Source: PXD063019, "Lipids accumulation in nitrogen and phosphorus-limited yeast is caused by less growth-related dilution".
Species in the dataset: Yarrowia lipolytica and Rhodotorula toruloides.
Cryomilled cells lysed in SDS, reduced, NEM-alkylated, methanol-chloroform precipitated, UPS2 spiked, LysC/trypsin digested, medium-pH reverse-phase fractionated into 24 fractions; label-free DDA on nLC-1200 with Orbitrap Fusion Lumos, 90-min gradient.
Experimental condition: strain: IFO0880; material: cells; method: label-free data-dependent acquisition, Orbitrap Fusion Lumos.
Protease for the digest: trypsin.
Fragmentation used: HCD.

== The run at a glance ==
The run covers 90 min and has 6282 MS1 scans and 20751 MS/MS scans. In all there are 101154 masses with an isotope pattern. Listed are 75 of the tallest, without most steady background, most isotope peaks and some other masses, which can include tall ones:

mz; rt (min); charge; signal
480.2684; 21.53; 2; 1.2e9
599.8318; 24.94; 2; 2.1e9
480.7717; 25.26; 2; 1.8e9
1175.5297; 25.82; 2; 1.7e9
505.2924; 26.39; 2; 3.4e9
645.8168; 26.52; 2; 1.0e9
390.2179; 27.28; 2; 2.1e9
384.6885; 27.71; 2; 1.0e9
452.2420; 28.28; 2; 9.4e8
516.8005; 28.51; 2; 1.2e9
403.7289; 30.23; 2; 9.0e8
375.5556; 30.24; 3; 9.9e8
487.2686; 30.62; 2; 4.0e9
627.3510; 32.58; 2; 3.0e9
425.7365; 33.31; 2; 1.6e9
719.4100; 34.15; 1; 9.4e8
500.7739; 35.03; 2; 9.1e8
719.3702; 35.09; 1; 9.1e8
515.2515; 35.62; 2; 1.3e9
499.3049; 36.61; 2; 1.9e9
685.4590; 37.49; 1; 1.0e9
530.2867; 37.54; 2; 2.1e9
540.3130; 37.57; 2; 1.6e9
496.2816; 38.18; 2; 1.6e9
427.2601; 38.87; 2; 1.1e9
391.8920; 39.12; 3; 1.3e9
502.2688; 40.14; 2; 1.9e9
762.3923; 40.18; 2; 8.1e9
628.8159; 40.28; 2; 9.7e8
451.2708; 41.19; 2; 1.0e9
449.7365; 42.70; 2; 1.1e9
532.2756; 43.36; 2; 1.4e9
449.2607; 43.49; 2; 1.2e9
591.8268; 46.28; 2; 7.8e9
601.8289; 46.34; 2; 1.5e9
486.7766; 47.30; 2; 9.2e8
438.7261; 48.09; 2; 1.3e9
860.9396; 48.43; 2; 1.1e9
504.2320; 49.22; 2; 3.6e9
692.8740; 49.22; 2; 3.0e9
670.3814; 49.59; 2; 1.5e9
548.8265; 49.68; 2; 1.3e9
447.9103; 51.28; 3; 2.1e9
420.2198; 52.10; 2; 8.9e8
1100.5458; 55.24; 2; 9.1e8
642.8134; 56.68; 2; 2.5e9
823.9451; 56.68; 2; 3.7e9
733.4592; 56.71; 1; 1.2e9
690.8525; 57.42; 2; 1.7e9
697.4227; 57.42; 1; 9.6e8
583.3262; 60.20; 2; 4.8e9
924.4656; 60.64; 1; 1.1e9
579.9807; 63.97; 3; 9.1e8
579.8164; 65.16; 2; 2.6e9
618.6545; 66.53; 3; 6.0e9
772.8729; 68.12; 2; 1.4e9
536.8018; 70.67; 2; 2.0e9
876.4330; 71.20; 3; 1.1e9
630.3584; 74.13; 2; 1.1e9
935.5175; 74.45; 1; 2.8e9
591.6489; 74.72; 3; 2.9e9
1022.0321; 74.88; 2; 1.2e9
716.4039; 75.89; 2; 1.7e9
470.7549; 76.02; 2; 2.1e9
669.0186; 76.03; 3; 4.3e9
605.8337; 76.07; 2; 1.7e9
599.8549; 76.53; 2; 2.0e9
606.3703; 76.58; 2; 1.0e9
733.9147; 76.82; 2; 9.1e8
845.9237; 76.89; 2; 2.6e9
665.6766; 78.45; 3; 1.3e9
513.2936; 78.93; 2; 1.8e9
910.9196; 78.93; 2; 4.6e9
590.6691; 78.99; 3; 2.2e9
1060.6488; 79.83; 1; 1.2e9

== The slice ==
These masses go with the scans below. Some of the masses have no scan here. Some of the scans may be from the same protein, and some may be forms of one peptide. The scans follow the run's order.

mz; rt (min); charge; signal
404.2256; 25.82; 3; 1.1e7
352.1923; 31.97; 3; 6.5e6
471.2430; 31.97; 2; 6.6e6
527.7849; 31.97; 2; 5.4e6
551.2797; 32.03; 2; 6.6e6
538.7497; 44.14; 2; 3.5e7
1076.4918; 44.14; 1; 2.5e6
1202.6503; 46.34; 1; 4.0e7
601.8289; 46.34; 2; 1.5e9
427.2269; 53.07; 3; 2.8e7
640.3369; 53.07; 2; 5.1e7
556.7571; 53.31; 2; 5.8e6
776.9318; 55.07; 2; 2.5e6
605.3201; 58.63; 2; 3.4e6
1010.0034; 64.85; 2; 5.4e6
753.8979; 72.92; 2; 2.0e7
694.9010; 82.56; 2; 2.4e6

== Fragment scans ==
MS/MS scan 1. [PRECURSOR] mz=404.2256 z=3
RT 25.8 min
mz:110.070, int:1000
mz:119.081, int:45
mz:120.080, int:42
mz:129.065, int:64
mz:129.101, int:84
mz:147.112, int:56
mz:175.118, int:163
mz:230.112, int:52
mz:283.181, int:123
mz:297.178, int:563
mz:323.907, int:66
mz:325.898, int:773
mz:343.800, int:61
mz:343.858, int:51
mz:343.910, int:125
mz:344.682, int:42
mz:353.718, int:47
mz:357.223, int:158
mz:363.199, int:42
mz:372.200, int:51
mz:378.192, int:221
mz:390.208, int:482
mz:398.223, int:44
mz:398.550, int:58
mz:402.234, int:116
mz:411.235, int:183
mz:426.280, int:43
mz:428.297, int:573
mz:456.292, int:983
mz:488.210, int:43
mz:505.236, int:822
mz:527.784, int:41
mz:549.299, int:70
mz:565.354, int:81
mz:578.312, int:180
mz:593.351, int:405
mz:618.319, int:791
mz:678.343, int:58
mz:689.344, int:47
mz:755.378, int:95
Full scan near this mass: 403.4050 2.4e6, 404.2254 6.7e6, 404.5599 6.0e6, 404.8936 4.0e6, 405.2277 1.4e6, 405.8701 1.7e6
What each peak is: 175.118 = y1, 390.208 = y3, 505.236 = y4, 618.319 = y5, 755.378 = y6, 378.192 = y6 2+, 527.784 = y9 2+, 357.223 = b3, 456.292 = b4, 593.351 = b5, 297.178 = b5 2+, 353.718 = b6 2+, 411.235 = b7 2+, 372.200 = y3-H2O, 488.210 = y4-NH3, 428.297 = a4, 565.354 = a5, 398.223 = precursor-H2O 3+, 398.550 = precursor-NH3 3+, 110.070 = imm H
Plausible peptides:
1) RLSVHLDSQR [0.99]
Protein: BY PROTMAP: gi|472587935|gb|EMS25431.1| a-pheromone processing metallopeptidase ste23 [Rhodosporidium toruloides NP11] gi|647401563|emb|CDR47887.1| RHTO0S15e03290g1_1 [Rhodosporidium toruloides] (FGENESH: predicted gene_7.401, A0A0K3CI19)

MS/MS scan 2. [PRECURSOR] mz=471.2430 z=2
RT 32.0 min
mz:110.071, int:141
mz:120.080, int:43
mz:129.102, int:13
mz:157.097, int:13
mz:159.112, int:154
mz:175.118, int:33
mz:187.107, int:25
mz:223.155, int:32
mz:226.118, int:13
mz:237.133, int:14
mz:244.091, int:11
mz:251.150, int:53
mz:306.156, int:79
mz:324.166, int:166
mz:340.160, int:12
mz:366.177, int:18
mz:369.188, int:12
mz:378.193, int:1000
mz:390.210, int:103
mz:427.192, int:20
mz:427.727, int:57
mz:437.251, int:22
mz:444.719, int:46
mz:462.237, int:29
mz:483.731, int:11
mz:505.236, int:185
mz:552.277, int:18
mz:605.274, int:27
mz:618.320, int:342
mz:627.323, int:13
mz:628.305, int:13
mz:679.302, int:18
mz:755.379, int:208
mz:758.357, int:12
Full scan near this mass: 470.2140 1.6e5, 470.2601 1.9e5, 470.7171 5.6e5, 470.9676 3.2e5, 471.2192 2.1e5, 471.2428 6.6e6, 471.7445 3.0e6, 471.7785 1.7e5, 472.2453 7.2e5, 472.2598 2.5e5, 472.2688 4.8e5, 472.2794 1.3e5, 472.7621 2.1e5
Compared with scan 1, the neutral mass is about 269.18 Da lighter. The peaks in common include scan 1's y1, y3, y4, y5, y6 and y6 2+. Shifted by that mass: scan 1's b4 to 187.107 (b2 here), b5 to 324.166 (b3 here).
What each peak is: 175.118 = y1, 390.210 = y3, 505.236 = y4, 618.320 = y5, 755.379 = y6, 378.193 = y6 2+, 427.727 = y7 2+, 187.107 = b2, 324.166 = b3, 437.251 = b4, 552.277 = b5, 369.188 = y6-H2O 2+, 306.156 = b3-H2O, 159.112 = a2, 462.237 = precursor-H2O 2+, 223.155 = int HL-CO, 237.133 = int VH, 251.150 = int HL, 366.177 = int HLD, 110.071 = imm H
Plausible peptides:
1) SVHLDSQR [0.99]
Protein: BY PROTMAP: gi|472587935|gb|EMS25431.1| a-pheromone processing metallopeptidase ste23 [Rhodosporidium toruloides NP11] gi|647401563|emb|CDR47887.1| RHTO0S15e03290g1_1 [Rhodosporidium toruloides] (FGENESH: predicted gene_7.401, A0A0K3CI19)

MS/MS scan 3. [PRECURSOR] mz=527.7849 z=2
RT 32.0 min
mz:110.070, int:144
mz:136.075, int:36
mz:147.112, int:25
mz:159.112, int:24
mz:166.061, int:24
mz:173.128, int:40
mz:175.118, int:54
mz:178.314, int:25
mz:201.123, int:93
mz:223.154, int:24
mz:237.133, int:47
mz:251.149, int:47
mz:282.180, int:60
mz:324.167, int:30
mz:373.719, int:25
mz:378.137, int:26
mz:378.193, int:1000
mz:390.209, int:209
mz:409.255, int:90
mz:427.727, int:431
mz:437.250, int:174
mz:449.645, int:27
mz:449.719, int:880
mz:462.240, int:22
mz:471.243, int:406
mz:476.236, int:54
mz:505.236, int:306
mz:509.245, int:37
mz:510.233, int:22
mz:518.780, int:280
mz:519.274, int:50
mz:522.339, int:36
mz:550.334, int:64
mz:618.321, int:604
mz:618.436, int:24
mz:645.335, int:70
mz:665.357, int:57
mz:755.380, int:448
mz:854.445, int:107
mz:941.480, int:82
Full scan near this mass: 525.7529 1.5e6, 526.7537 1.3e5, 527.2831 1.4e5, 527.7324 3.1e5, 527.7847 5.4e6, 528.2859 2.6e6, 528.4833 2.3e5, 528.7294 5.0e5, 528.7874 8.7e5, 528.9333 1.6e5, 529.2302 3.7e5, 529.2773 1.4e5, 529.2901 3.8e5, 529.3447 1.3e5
Relative to scan 2, the neutral mass is about 113.08 Da heavier. The two peak together, so the shorter may have broken off the longer in the ion source. Recurring here: that scan's y1, y3, y4, y5, y6, y6 2+ and y7 2+. Shifted by that mass: scan 2's b3 to 437.250 (b4 here), b4 to 550.334 (b5 here), b5 to 665.357 (b6 here).
What each peak is: 175.118 = y1, 390.209 = y3, 505.236 = y4, 618.321 = y5, 755.380 = y6, 378.193 = y6 2+, 854.445 = y7, 427.727 = y7 2+, 941.480 = y8, 471.243 = y8 2+, 201.123 = b2, 437.250 = b4, 550.334 = b5, 665.357 = b6, 462.240 = y8-H2O 2+, 282.180 = b3-H2O, 173.128 = a2, 409.255 = a4, 522.339 = a5, 518.780 = precursor-H2O 2+, 519.274 = precursor-NH3 2+, 223.154 = int HL-CO, 237.133 = int VH, 251.149 = int HL, 324.167 = int SVH, 110.070 = imm H
Plausible peptides:
1) LSVHLDSQR [0.99]
Protein: BY PROTMAP: gi|472587935|gb|EMS25431.1| a-pheromone processing metallopeptidase ste23 [Rhodosporidium toruloides NP11] gi|647401563|emb|CDR47887.1| RHTO0S15e03290g1_1 [Rhodosporidium toruloides] (FGENESH: predicted gene_7.401, A0A0K3CI19)

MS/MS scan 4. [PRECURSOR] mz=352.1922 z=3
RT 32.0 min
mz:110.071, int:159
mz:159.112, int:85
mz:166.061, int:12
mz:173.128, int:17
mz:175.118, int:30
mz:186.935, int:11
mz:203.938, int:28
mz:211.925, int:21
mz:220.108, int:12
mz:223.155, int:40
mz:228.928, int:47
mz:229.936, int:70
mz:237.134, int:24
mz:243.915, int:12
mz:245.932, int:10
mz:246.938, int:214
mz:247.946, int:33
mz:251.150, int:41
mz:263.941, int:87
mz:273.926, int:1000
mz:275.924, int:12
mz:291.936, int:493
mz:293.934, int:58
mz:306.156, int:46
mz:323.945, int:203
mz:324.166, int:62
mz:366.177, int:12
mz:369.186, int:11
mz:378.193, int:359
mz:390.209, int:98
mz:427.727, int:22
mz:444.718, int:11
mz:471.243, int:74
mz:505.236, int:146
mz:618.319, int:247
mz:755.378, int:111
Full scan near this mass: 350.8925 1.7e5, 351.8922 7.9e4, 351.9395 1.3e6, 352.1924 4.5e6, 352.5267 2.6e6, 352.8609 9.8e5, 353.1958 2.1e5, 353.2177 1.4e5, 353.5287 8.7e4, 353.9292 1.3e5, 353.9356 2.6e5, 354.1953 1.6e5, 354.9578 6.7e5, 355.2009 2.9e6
Same neutral mass as scan 3, in a different charge state and at about the same time. The peaks in common include that scan's y1, y3, y4, y5, y6, y6 2+, y7 2+ and y8 2+.
What each peak is: 175.118 = y1, 390.209 = y3, 505.236 = y4, 618.319 = y5, 755.378 = y6, 378.193 = y6 2+, 427.727 = y7 2+, 471.243 = y8 2+, 369.186 = y6-H2O 2+, 173.128 = a2, 306.156 = int SVH-H2O, 324.166 = int SVH, 366.177 = int HLD, 110.071 = imm H
Plausible peptides:
1) LSVHLDSQR [0.99]
Protein: BY PROTMAP: gi|472587935|gb|EMS25431.1| a-pheromone processing metallopeptidase ste23 [Rhodosporidium toruloides NP11] gi|647401563|emb|CDR47887.1| RHTO0S15e03290g1_1 [Rhodosporidium toruloides] (FGENESH: predicted gene_7.401, A0A0K3CI19)

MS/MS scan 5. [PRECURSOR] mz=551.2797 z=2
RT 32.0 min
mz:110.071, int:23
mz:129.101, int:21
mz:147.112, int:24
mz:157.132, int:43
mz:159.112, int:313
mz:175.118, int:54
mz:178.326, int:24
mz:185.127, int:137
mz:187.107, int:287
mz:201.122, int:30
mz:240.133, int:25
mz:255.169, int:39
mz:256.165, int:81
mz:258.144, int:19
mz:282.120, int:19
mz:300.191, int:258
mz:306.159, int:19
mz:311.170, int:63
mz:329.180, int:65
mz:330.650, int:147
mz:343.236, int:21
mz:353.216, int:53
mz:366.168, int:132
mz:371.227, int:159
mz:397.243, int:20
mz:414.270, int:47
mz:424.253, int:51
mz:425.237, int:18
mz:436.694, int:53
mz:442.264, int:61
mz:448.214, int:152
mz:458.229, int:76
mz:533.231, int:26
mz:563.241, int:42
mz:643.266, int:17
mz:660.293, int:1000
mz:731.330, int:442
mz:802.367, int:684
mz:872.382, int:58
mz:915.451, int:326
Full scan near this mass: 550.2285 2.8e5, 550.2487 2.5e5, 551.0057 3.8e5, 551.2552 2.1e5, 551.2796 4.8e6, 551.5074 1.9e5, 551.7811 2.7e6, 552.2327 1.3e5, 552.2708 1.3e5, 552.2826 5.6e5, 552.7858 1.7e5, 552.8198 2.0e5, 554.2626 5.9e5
What each peak is: 175.118 = y1, 448.214 = y4, 563.241 = y5, 660.293 = y6, 330.650 = y6 2+, 731.330 = y7, 366.168 = y7 2+, 802.367 = y8, 915.451 = y9, 458.229 = y9 2+, 187.107 = b2, 300.191 = b3, 371.227 = b4, 442.264 = b5, 643.266 = y6-NH3, 353.216 = b4-H2O, 424.253 = b5-H2O, 159.112 = a2, 343.236 = a4, 414.270 = a5, 157.132 = int IA-CO, 185.127 = int IA, 240.133 = int AAP, 256.165 = int IAA
Plausible peptides:
1) SVIAAPDGTDR [0.99]
Protein: BY PROTMAP: gi|472582733|gb|EMS20404.1| WD repeat protein YBl104C-like protein [Rhodosporidium toruloides NP11] gi|647401987|emb|CDR48294.1| RHTO0S17e00584g1_1 [Rhodosporidium toruloides] (FGENESH: predicted gene_13.126, A0A0K3CPQ7)

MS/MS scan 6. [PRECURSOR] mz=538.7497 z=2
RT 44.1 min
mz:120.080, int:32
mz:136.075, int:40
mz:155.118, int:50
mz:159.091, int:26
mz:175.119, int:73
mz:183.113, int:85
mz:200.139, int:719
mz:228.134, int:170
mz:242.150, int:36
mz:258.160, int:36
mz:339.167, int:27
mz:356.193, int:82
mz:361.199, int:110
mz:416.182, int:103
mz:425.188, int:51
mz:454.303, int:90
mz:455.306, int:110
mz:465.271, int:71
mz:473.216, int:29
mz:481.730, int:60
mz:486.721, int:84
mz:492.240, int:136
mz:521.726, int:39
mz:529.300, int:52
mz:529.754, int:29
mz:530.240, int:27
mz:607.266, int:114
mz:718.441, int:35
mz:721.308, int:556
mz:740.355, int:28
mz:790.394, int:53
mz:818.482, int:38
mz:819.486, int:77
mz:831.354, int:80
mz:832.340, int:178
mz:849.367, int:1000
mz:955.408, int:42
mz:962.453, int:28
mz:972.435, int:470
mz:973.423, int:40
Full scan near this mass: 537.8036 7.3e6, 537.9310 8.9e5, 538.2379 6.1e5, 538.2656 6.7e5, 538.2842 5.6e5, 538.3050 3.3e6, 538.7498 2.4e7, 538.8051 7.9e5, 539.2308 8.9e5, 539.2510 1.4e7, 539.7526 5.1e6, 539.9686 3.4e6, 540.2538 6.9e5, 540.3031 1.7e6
What each peak is: 175.119 = y1, 361.199 = y2, 492.240 = y3, 607.266 = y4, 721.308 = y5, 849.367 = y6, 425.188 = y6 2+, 962.453 = y7, 481.730 = y7 2+, 228.134 = b2, 356.193 = b3, 831.354 = y6-H2O, 832.340 = y6-NH3, 416.182 = y6-H2O 2+, 473.216 = y7-NH3 2+, 339.167 = b3-NH3, 200.139 = a2, 530.240 = precursor-NH3 2+, 242.150 = int LQ, 159.091 = imm W
Plausible peptides:
1) NLQNDMWR [0.99]
Protein: BY PROTMAP: gi|472587935|gb|EMS25431.1| a-pheromone processing metallopeptidase ste23 [Rhodosporidium toruloides NP11] gi|647401563|emb|CDR47887.1| RHTO0S15e03290g1_1 [Rhodosporidium toruloides] (FGENESH: predicted gene_7.401, A0A0K3CI19)

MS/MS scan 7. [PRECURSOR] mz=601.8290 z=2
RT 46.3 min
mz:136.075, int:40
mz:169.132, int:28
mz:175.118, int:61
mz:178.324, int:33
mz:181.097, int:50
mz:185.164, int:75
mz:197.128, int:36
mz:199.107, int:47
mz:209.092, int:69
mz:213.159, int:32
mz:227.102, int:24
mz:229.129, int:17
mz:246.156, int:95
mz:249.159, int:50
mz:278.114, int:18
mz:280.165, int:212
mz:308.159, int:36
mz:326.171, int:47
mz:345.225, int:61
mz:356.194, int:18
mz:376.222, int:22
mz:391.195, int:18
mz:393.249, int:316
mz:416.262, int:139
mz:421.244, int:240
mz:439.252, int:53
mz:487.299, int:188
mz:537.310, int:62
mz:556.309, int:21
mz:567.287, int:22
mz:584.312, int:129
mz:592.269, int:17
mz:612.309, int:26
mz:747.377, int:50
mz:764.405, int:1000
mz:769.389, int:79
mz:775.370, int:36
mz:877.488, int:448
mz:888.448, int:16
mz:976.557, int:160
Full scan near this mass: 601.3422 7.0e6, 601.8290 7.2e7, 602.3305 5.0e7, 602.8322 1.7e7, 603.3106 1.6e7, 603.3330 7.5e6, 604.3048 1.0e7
What each peak is: 175.118 = y1, 246.156 = y2, 345.225 = y3, 416.262 = y4, 487.299 = y5, 764.405 = y7, 877.488 = y8, 976.557 = y9, 537.310 = y10 2+, 227.102 = b2, 326.171 = b3, 439.252 = b4, 229.129 = y2-NH3, 747.377 = y7-NH3, 209.092 = b2-H2O, 308.159 = b3-H2O, 421.244 = b4-H2O, 584.312 = b5-H2O, 769.389 = b7-H2O, 199.107 = a2, 169.132 = int PV-CO, 185.164 = int VL-CO, 197.128 = int PV, 213.159 = int VL, 278.114 = int YN, 356.194 = int NAAV, 376.222 = int VLY, 391.195 = int LYN, 136.075 = imm Y
Plausible peptides:
1) EPVLYNAAVAR [0.99]
Protein: RHTO0S03e05688g1_1 (RHTO0S_03e05688g, A0A061AS49)

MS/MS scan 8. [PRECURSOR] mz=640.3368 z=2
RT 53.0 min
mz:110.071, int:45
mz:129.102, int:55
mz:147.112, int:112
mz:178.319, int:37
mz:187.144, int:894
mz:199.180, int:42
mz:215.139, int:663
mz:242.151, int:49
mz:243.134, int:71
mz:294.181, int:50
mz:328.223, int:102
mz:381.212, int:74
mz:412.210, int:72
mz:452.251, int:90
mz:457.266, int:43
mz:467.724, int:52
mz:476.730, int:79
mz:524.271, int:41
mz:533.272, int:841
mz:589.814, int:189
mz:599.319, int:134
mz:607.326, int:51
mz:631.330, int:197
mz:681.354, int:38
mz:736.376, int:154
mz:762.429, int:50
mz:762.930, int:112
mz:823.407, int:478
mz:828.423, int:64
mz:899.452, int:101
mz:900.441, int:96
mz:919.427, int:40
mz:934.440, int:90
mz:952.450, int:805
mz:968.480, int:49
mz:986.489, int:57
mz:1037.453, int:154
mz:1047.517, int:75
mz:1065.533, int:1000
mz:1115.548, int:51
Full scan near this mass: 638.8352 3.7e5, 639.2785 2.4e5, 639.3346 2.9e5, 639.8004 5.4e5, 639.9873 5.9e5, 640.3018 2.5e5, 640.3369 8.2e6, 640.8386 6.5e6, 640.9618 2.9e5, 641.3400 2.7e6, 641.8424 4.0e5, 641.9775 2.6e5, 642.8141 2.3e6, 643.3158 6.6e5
What each peak is: 147.112 = y1, 294.181 = y2, 381.212 = y3, 452.251 = y4, 599.319 = y5, 736.376 = y6, 823.407 = y7, 412.210 = y7 2+, 952.450 = y8, 476.730 = y8 2+, 1065.533 = y9, 533.272 = y9 2+, 589.814 = y10 2+, 215.139 = b2, 328.223 = b3, 457.266 = b4, 681.354 = b6, 828.423 = b7, 899.452 = b8, 986.489 = b9, 129.102 = y1-H2O, 934.440 = y8-H2O, 467.724 = y8-H2O 2+, 1047.517 = y9-H2O, 524.271 = y9-H2O 2+, 968.480 = b9-H2O, 1115.548 = b10-H2O, 187.144 = a2, 631.330 = precursor-H2O 2+, 243.134 = int IE, 110.071 = imm H
Plausible peptides:
1) TLIESHFASFK [0.99]
Protein: Phenylalanine--tRNA ligase, mitochondrial (FGENESH: predicted gene_3.572, A0A0K3CCH3)

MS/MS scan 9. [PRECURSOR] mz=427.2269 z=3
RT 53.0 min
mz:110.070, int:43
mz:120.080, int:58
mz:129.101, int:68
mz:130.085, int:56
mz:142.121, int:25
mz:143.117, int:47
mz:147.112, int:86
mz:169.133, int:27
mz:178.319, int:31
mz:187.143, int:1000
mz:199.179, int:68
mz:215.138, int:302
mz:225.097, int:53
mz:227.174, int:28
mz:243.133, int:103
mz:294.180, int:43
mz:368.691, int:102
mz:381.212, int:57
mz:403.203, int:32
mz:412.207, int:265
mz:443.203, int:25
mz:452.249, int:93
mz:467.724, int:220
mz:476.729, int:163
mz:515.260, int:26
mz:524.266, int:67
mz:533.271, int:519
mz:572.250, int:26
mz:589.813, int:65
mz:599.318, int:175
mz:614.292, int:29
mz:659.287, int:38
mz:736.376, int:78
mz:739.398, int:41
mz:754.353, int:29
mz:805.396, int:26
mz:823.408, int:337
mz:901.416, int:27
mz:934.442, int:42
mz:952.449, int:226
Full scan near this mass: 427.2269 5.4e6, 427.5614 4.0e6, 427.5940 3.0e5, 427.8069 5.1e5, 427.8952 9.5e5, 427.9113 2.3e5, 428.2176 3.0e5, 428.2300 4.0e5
Same neutral mass as scan 8, in a different charge state and at about the same time. Shared peaks include that scan's y5, y6, y7, y7 2+, y8, y8 2+, y9 2+ and y10 2+.
What each peak is: 147.112 = y1, 294.180 = y2, 381.212 = y3, 452.249 = y4, 599.318 = y5, 736.376 = y6, 368.691 = y6 2+, 823.408 = y7, 412.207 = y7 2+, 952.449 = y8, 476.729 = y8 2+, 533.271 = y9 2+, 589.813 = y10 2+, 215.138 = b2, 129.101 = y1-H2O, 130.085 = y1-NH3, 805.396 = y7-H2O, 403.203 = y7-H2O 2+, 934.442 = y8-H2O, 467.724 = y8-H2O 2+, 524.266 = y9-H2O 2+, 187.143 = a2, 199.179 = int LI-CO, 225.097 = int SH, 227.174 = int LI, 243.133 = int IE, 443.203 = int SHFA, 110.070 = imm H, 120.080 = imm F
Plausible peptides:
1) TLIESHFASFK [0.99]
Protein: Phenylalanine--tRNA ligase, mitochondrial (FGENESH: predicted gene_3.572, A0A0K3CCH3)

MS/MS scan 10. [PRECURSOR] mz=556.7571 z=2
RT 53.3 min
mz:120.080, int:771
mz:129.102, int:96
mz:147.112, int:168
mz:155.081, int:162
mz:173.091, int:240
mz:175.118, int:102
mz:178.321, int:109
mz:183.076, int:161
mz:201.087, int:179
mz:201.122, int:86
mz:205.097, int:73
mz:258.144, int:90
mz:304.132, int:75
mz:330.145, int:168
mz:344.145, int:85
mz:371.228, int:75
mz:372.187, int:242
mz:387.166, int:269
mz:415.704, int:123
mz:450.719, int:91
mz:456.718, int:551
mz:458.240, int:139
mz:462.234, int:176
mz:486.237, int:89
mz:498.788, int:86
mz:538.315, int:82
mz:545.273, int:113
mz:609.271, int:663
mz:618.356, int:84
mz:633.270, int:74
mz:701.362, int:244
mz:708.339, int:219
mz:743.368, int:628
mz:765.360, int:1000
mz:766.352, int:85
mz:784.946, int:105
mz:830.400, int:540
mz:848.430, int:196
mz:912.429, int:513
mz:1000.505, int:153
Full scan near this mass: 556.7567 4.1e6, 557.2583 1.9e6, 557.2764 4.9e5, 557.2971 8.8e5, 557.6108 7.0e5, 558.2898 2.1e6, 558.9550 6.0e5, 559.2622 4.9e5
What each peak is: 147.112 = y1, 462.234 = y3, 609.271 = y4, 708.339 = y5, 765.360 = y6, 912.429 = y7, 456.718 = y7 2+, 201.087 = b2, 129.102 = y1-H2O, 258.144 = y2-H2O, 545.273 = y4-CH4SO, 701.362 = y6-CH4SO, 848.430 = y7-CH4SO, 183.076 = b2-H2O, 330.145 = b3-H2O, 387.166 = b4-H2O, 486.237 = b5-H2O, 633.270 = b6-H2O, 173.091 = a2, 205.097 = int FG, 304.132 = int GVM(ox), 120.080 = imm F
Plausible peptides:
1) EAFGVM(ox)WEK [0.99]
Protein: Epoxide hydrolase (AAT19DRAFT_12468, A0A2T0AGD5)

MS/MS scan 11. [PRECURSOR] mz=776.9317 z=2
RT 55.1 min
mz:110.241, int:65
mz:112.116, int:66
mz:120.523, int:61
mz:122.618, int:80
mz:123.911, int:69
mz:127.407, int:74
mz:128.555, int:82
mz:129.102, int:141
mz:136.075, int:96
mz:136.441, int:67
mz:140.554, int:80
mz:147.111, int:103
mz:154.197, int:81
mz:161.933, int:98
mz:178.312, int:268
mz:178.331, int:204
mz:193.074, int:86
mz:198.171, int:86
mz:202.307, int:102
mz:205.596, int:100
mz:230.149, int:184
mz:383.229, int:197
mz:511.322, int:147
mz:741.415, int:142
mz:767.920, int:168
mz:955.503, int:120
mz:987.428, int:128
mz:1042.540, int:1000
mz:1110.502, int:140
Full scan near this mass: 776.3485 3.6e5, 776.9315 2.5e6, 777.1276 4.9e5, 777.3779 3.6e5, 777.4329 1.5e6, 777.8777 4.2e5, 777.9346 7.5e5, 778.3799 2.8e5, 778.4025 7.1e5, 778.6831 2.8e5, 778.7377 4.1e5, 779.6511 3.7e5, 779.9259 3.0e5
What each peak is: none made
Plausible peptides: unassigned

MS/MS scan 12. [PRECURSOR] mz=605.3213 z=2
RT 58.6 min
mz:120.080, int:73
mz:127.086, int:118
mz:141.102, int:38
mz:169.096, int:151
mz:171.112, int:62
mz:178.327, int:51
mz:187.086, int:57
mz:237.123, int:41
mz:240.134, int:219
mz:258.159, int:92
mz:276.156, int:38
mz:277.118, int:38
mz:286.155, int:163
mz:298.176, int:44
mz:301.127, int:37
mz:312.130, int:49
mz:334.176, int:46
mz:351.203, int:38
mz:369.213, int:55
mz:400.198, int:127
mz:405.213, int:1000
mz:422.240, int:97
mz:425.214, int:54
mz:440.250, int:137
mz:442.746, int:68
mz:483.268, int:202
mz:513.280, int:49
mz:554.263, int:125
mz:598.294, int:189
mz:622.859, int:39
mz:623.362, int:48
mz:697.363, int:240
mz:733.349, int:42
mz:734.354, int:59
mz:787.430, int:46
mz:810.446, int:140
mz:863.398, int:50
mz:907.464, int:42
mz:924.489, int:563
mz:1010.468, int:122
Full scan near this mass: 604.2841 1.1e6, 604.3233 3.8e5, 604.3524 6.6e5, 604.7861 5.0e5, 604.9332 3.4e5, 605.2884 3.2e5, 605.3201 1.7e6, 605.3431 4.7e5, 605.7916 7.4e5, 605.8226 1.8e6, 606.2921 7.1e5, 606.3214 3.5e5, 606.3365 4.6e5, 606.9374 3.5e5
What each peak is: 483.268 = y5, 598.294 = y6, 697.363 = y7, 810.446 = y8, 924.489 = y9, 286.155 = b2, 400.198 = b3, 513.280 = b4, 907.464 = y9-NH3, 258.159 = a2
Plausible peptides:
1) VWNLVDGPGPR [0.99]
Protein: BY PROTMAP: gi|472582733|gb|EMS20404.1| WD repeat protein YBl104C-like protein [Rhodosporidium toruloides NP11] gi|647401987|emb|CDR48294.1| RHTO0S17e00584g1_1 [Rhodosporidium toruloides] (FGENESH: predicted gene_13.126, A0A0K3CPQ7)

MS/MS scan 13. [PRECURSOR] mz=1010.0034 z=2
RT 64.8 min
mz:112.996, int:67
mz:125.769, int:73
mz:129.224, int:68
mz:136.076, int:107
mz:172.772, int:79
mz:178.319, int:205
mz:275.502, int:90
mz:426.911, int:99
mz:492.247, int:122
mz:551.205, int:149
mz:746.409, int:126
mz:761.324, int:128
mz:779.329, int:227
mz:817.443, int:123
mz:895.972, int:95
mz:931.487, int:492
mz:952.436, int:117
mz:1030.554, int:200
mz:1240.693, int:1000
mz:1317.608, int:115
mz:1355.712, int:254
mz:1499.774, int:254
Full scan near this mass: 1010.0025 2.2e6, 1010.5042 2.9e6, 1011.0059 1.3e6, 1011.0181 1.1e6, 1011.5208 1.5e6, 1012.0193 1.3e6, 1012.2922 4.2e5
What each peak is: 746.409 = y8, 817.443 = y9, 931.487 = y10, 1030.554 = y11, 1240.693 = y13, 1355.712 = y14, 1499.774 = y16, 779.329 = b8, 136.076 = imm Y
Plausible peptides:
1) VEAGYGSDPLVNAGLSDAGVK [0.90]
Protein: BY PROTMAP: gi|472582733|gb|EMS20404.1| WD repeat protein YBl104C-like protein [Rhodosporidium toruloides NP11] gi|647401987|emb|CDR48294.1| RHTO0S17e00584g1_1 [Rhodosporidium toruloides] (FGENESH: predicted gene_13.126, A0A0K3CPQ7)

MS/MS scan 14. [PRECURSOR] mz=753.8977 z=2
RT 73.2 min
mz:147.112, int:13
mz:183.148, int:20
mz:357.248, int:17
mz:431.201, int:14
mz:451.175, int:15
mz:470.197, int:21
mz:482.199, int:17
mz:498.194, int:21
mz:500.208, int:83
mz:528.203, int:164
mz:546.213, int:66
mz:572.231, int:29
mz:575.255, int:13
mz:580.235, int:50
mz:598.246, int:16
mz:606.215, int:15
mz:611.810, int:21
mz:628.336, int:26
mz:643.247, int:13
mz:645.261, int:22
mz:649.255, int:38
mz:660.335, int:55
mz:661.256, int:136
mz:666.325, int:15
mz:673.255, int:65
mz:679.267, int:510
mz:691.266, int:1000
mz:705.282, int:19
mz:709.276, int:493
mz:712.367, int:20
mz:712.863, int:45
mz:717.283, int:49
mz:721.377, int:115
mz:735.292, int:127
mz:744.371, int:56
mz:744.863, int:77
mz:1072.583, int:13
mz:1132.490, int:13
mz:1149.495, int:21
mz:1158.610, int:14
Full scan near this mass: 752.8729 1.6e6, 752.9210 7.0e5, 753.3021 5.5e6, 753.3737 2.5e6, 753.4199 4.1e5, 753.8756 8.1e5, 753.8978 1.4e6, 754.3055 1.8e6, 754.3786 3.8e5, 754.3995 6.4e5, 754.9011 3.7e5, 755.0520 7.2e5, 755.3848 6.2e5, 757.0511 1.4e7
What each peak is: 1072.583 = y11
Plausible peptides:
1) ASLYGAGVLSALDNR [0.50]
Protein: Lysophospholipase (RHTO0S_01e10616g, A0A061AKY7), if the peptide is right

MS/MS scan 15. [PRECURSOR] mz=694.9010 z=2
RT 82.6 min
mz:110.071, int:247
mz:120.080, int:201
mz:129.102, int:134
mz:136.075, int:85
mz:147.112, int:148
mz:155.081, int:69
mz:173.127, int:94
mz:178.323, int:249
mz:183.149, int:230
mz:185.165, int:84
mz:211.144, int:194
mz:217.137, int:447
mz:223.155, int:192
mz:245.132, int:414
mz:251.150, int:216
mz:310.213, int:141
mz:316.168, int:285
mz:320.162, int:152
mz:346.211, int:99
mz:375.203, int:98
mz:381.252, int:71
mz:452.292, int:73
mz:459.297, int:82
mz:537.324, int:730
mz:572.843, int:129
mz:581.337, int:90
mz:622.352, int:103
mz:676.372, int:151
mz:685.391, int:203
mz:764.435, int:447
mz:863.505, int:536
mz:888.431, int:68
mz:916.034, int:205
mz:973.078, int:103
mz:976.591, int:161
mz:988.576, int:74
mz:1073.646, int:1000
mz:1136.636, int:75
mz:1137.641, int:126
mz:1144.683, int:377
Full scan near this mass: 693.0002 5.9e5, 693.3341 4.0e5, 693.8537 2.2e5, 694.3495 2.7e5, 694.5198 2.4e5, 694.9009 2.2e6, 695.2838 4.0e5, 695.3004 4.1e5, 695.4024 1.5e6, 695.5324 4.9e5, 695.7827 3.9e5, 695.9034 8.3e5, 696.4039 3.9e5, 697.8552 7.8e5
What each peak is: 147.112 = y1, 346.211 = y3, 459.297 = y4, 622.352 = y5, 764.435 = y7, 863.505 = y8, 976.591 = y9, 1073.646 = y10, 537.324 = y10 2+, 1144.683 = y11, 572.843 = y11 2+, 245.132 = b2, 316.168 = b3, 129.102 = y1-H2O, 676.372 = y6-NH3, 217.137 = a2, 183.149 = int PI-CO, 211.144 = int PI, 310.213 = int PIV, 381.252 = int APIV, 452.292 = int PIVAA, 136.075 = imm Y
Plausible peptides:
1) MLAPIVAAYLAQK [0.99]
Protein: BY PROTMAP: gi|472582733|gb|EMS20404.1| WD repeat protein YBl104C-like protein [Rhodosporidium toruloides NP11] gi|647401987|emb|CDR48294.1| RHTO0S17e00584g1_1 [Rhodosporidium toruloides] (FGENESH: predicted gene_13.126, A0A0K3CPQ7)

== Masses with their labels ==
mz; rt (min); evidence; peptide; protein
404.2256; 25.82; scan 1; RLSVHLDSQR; BY PROTMAP: gi|472587935|gb|EMS25431.1| a-pheromone processing metallopeptidase ste23 [Rhodosporidium toruloides NP11] gi|647401563|emb|CDR47887.1| RHTO0S15e03290g1_1 [Rhodosporidium toruloides] (A0A0K3CI19)
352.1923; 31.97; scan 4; LSVHLDSQR; BY PROTMAP: gi|472587935|gb|EMS25431.1| a-pheromone processing metallopeptidase ste23 [Rhodosporidium toruloides NP11] gi|647401563|emb|CDR47887.1| RHTO0S15e03290g1_1 [Rhodosporidium toruloides] (A0A0K3CI19)
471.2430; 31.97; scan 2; SVHLDSQR; BY PROTMAP: gi|472587935|gb|EMS25431.1| a-pheromone processing metallopeptidase ste23 [Rhodosporidium toruloides NP11] gi|647401563|emb|CDR47887.1| RHTO0S15e03290g1_1 [Rhodosporidium toruloides] (A0A0K3CI19)
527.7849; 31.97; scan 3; LSVHLDSQR; BY PROTMAP: gi|472587935|gb|EMS25431.1| a-pheromone processing metallopeptidase ste23 [Rhodosporidium toruloides NP11] gi|647401563|emb|CDR47887.1| RHTO0S15e03290g1_1 [Rhodosporidium toruloides] (A0A0K3CI19)
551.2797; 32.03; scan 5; SVIAAPDGTDR; BY PROTMAP: gi|472582733|gb|EMS20404.1| WD repeat protein YBl104C-like protein [Rhodosporidium toruloides NP11] gi|647401987|emb|CDR48294.1| RHTO0S17e00584g1_1 [Rhodosporidium toruloides] (A0A0K3CPQ7)
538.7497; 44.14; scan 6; NLQNDMWR; BY PROTMAP: gi|472587935|gb|EMS25431.1| a-pheromone processing metallopeptidase ste23 [Rhodosporidium toruloides NP11] gi|647401563|emb|CDR47887.1| RHTO0S15e03290g1_1 [Rhodosporidium toruloides] (A0A0K3CI19)
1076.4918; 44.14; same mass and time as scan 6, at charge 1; NLQNDMWR; BY PROTMAP: gi|472587935|gb|EMS25431.1| a-pheromone processing metallopeptidase ste23 [Rhodosporidium toruloides NP11] gi|647401563|emb|CDR47887.1| RHTO0S15e03290g1_1 [Rhodosporidium toruloides] (A0A0K3CI19)
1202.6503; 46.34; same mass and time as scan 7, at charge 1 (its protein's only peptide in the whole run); EPVLYNAAVAR; RHTO0S03e05688g1_1 (A0A061AS49) (rests on one peptide)
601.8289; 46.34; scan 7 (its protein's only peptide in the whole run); EPVLYNAAVAR; RHTO0S03e05688g1_1 (A0A061AS49) (rests on one peptide)
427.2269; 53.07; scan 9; TLIESHFASFK; Phenylalanine--tRNA ligase, mitochondrial (A0A0K3CCH3)
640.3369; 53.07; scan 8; TLIESHFASFK; Phenylalanine--tRNA ligase, mitochondrial (A0A0K3CCH3)
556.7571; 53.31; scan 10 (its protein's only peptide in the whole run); EAFGVM(ox)WEK; Epoxide hydrolase (A0A2T0AGD5) (rests on one peptide)
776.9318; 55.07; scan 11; not assigned; -
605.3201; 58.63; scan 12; VWNLVDGPGPR; BY PROTMAP: gi|472582733|gb|EMS20404.1| WD repeat protein YBl104C-like protein [Rhodosporidium toruloides NP11] gi|647401987|emb|CDR48294.1| RHTO0S17e00584g1_1 [Rhodosporidium toruloides] (A0A0K3CPQ7)
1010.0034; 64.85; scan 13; VEAGYGSDPLVNAGLSDAGVK; BY PROTMAP: gi|472582733|gb|EMS20404.1| WD repeat protein YBl104C-like protein [Rhodosporidium toruloides NP11] gi|647401987|emb|CDR48294.1| RHTO0S17e00584g1_1 [Rhodosporidium toruloides] (A0A0K3CPQ7)
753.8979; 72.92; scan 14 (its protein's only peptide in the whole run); ASLYGAGVLSALDNR (uncertain); Lysophospholipase (A0A061AKY7), if the peptide is right (rests on one peptide)
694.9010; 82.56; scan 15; MLAPIVAAYLAQK; BY PROTMAP: gi|472582733|gb|EMS20404.1| WD repeat protein YBl104C-like protein [Rhodosporidium toruloides NP11] gi|647401987|emb|CDR48294.1| RHTO0S17e00584g1_1 [Rhodosporidium toruloides] (A0A0K3CPQ7)

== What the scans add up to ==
- Scans 1, 2, 3, 4 and 6: 4 peptides of BY PROTMAP: gi|472587935|gb|EMS25431.1| a-pheromone processing metallopeptidase ste23 [Rhodosporidium toruloides NP11] gi|647401563|emb|CDR47887.1| RHTO0S15e03290g1_1 [Rhodosporidium toruloides] (FGENESH: predicted gene_7.401, A0A0K3CI19). These scans cover residues 249-256 and 1013-1022 of its 1130 residues.
- Scans 5, 12, 13 and 15: 4 peptides of BY PROTMAP: gi|472582733|gb|EMS20404.1| WD repeat protein YBl104C-like protein [Rhodosporidium toruloides NP11] gi|647401987|emb|CDR48294.1| RHTO0S17e00584g1_1 [Rhodosporidium toruloides] (FGENESH: predicted gene_13.126, A0A0K3CPQ7). These scans cover residues 8-18, 345-355, 585-605 and 780-792 of its 1091 residues.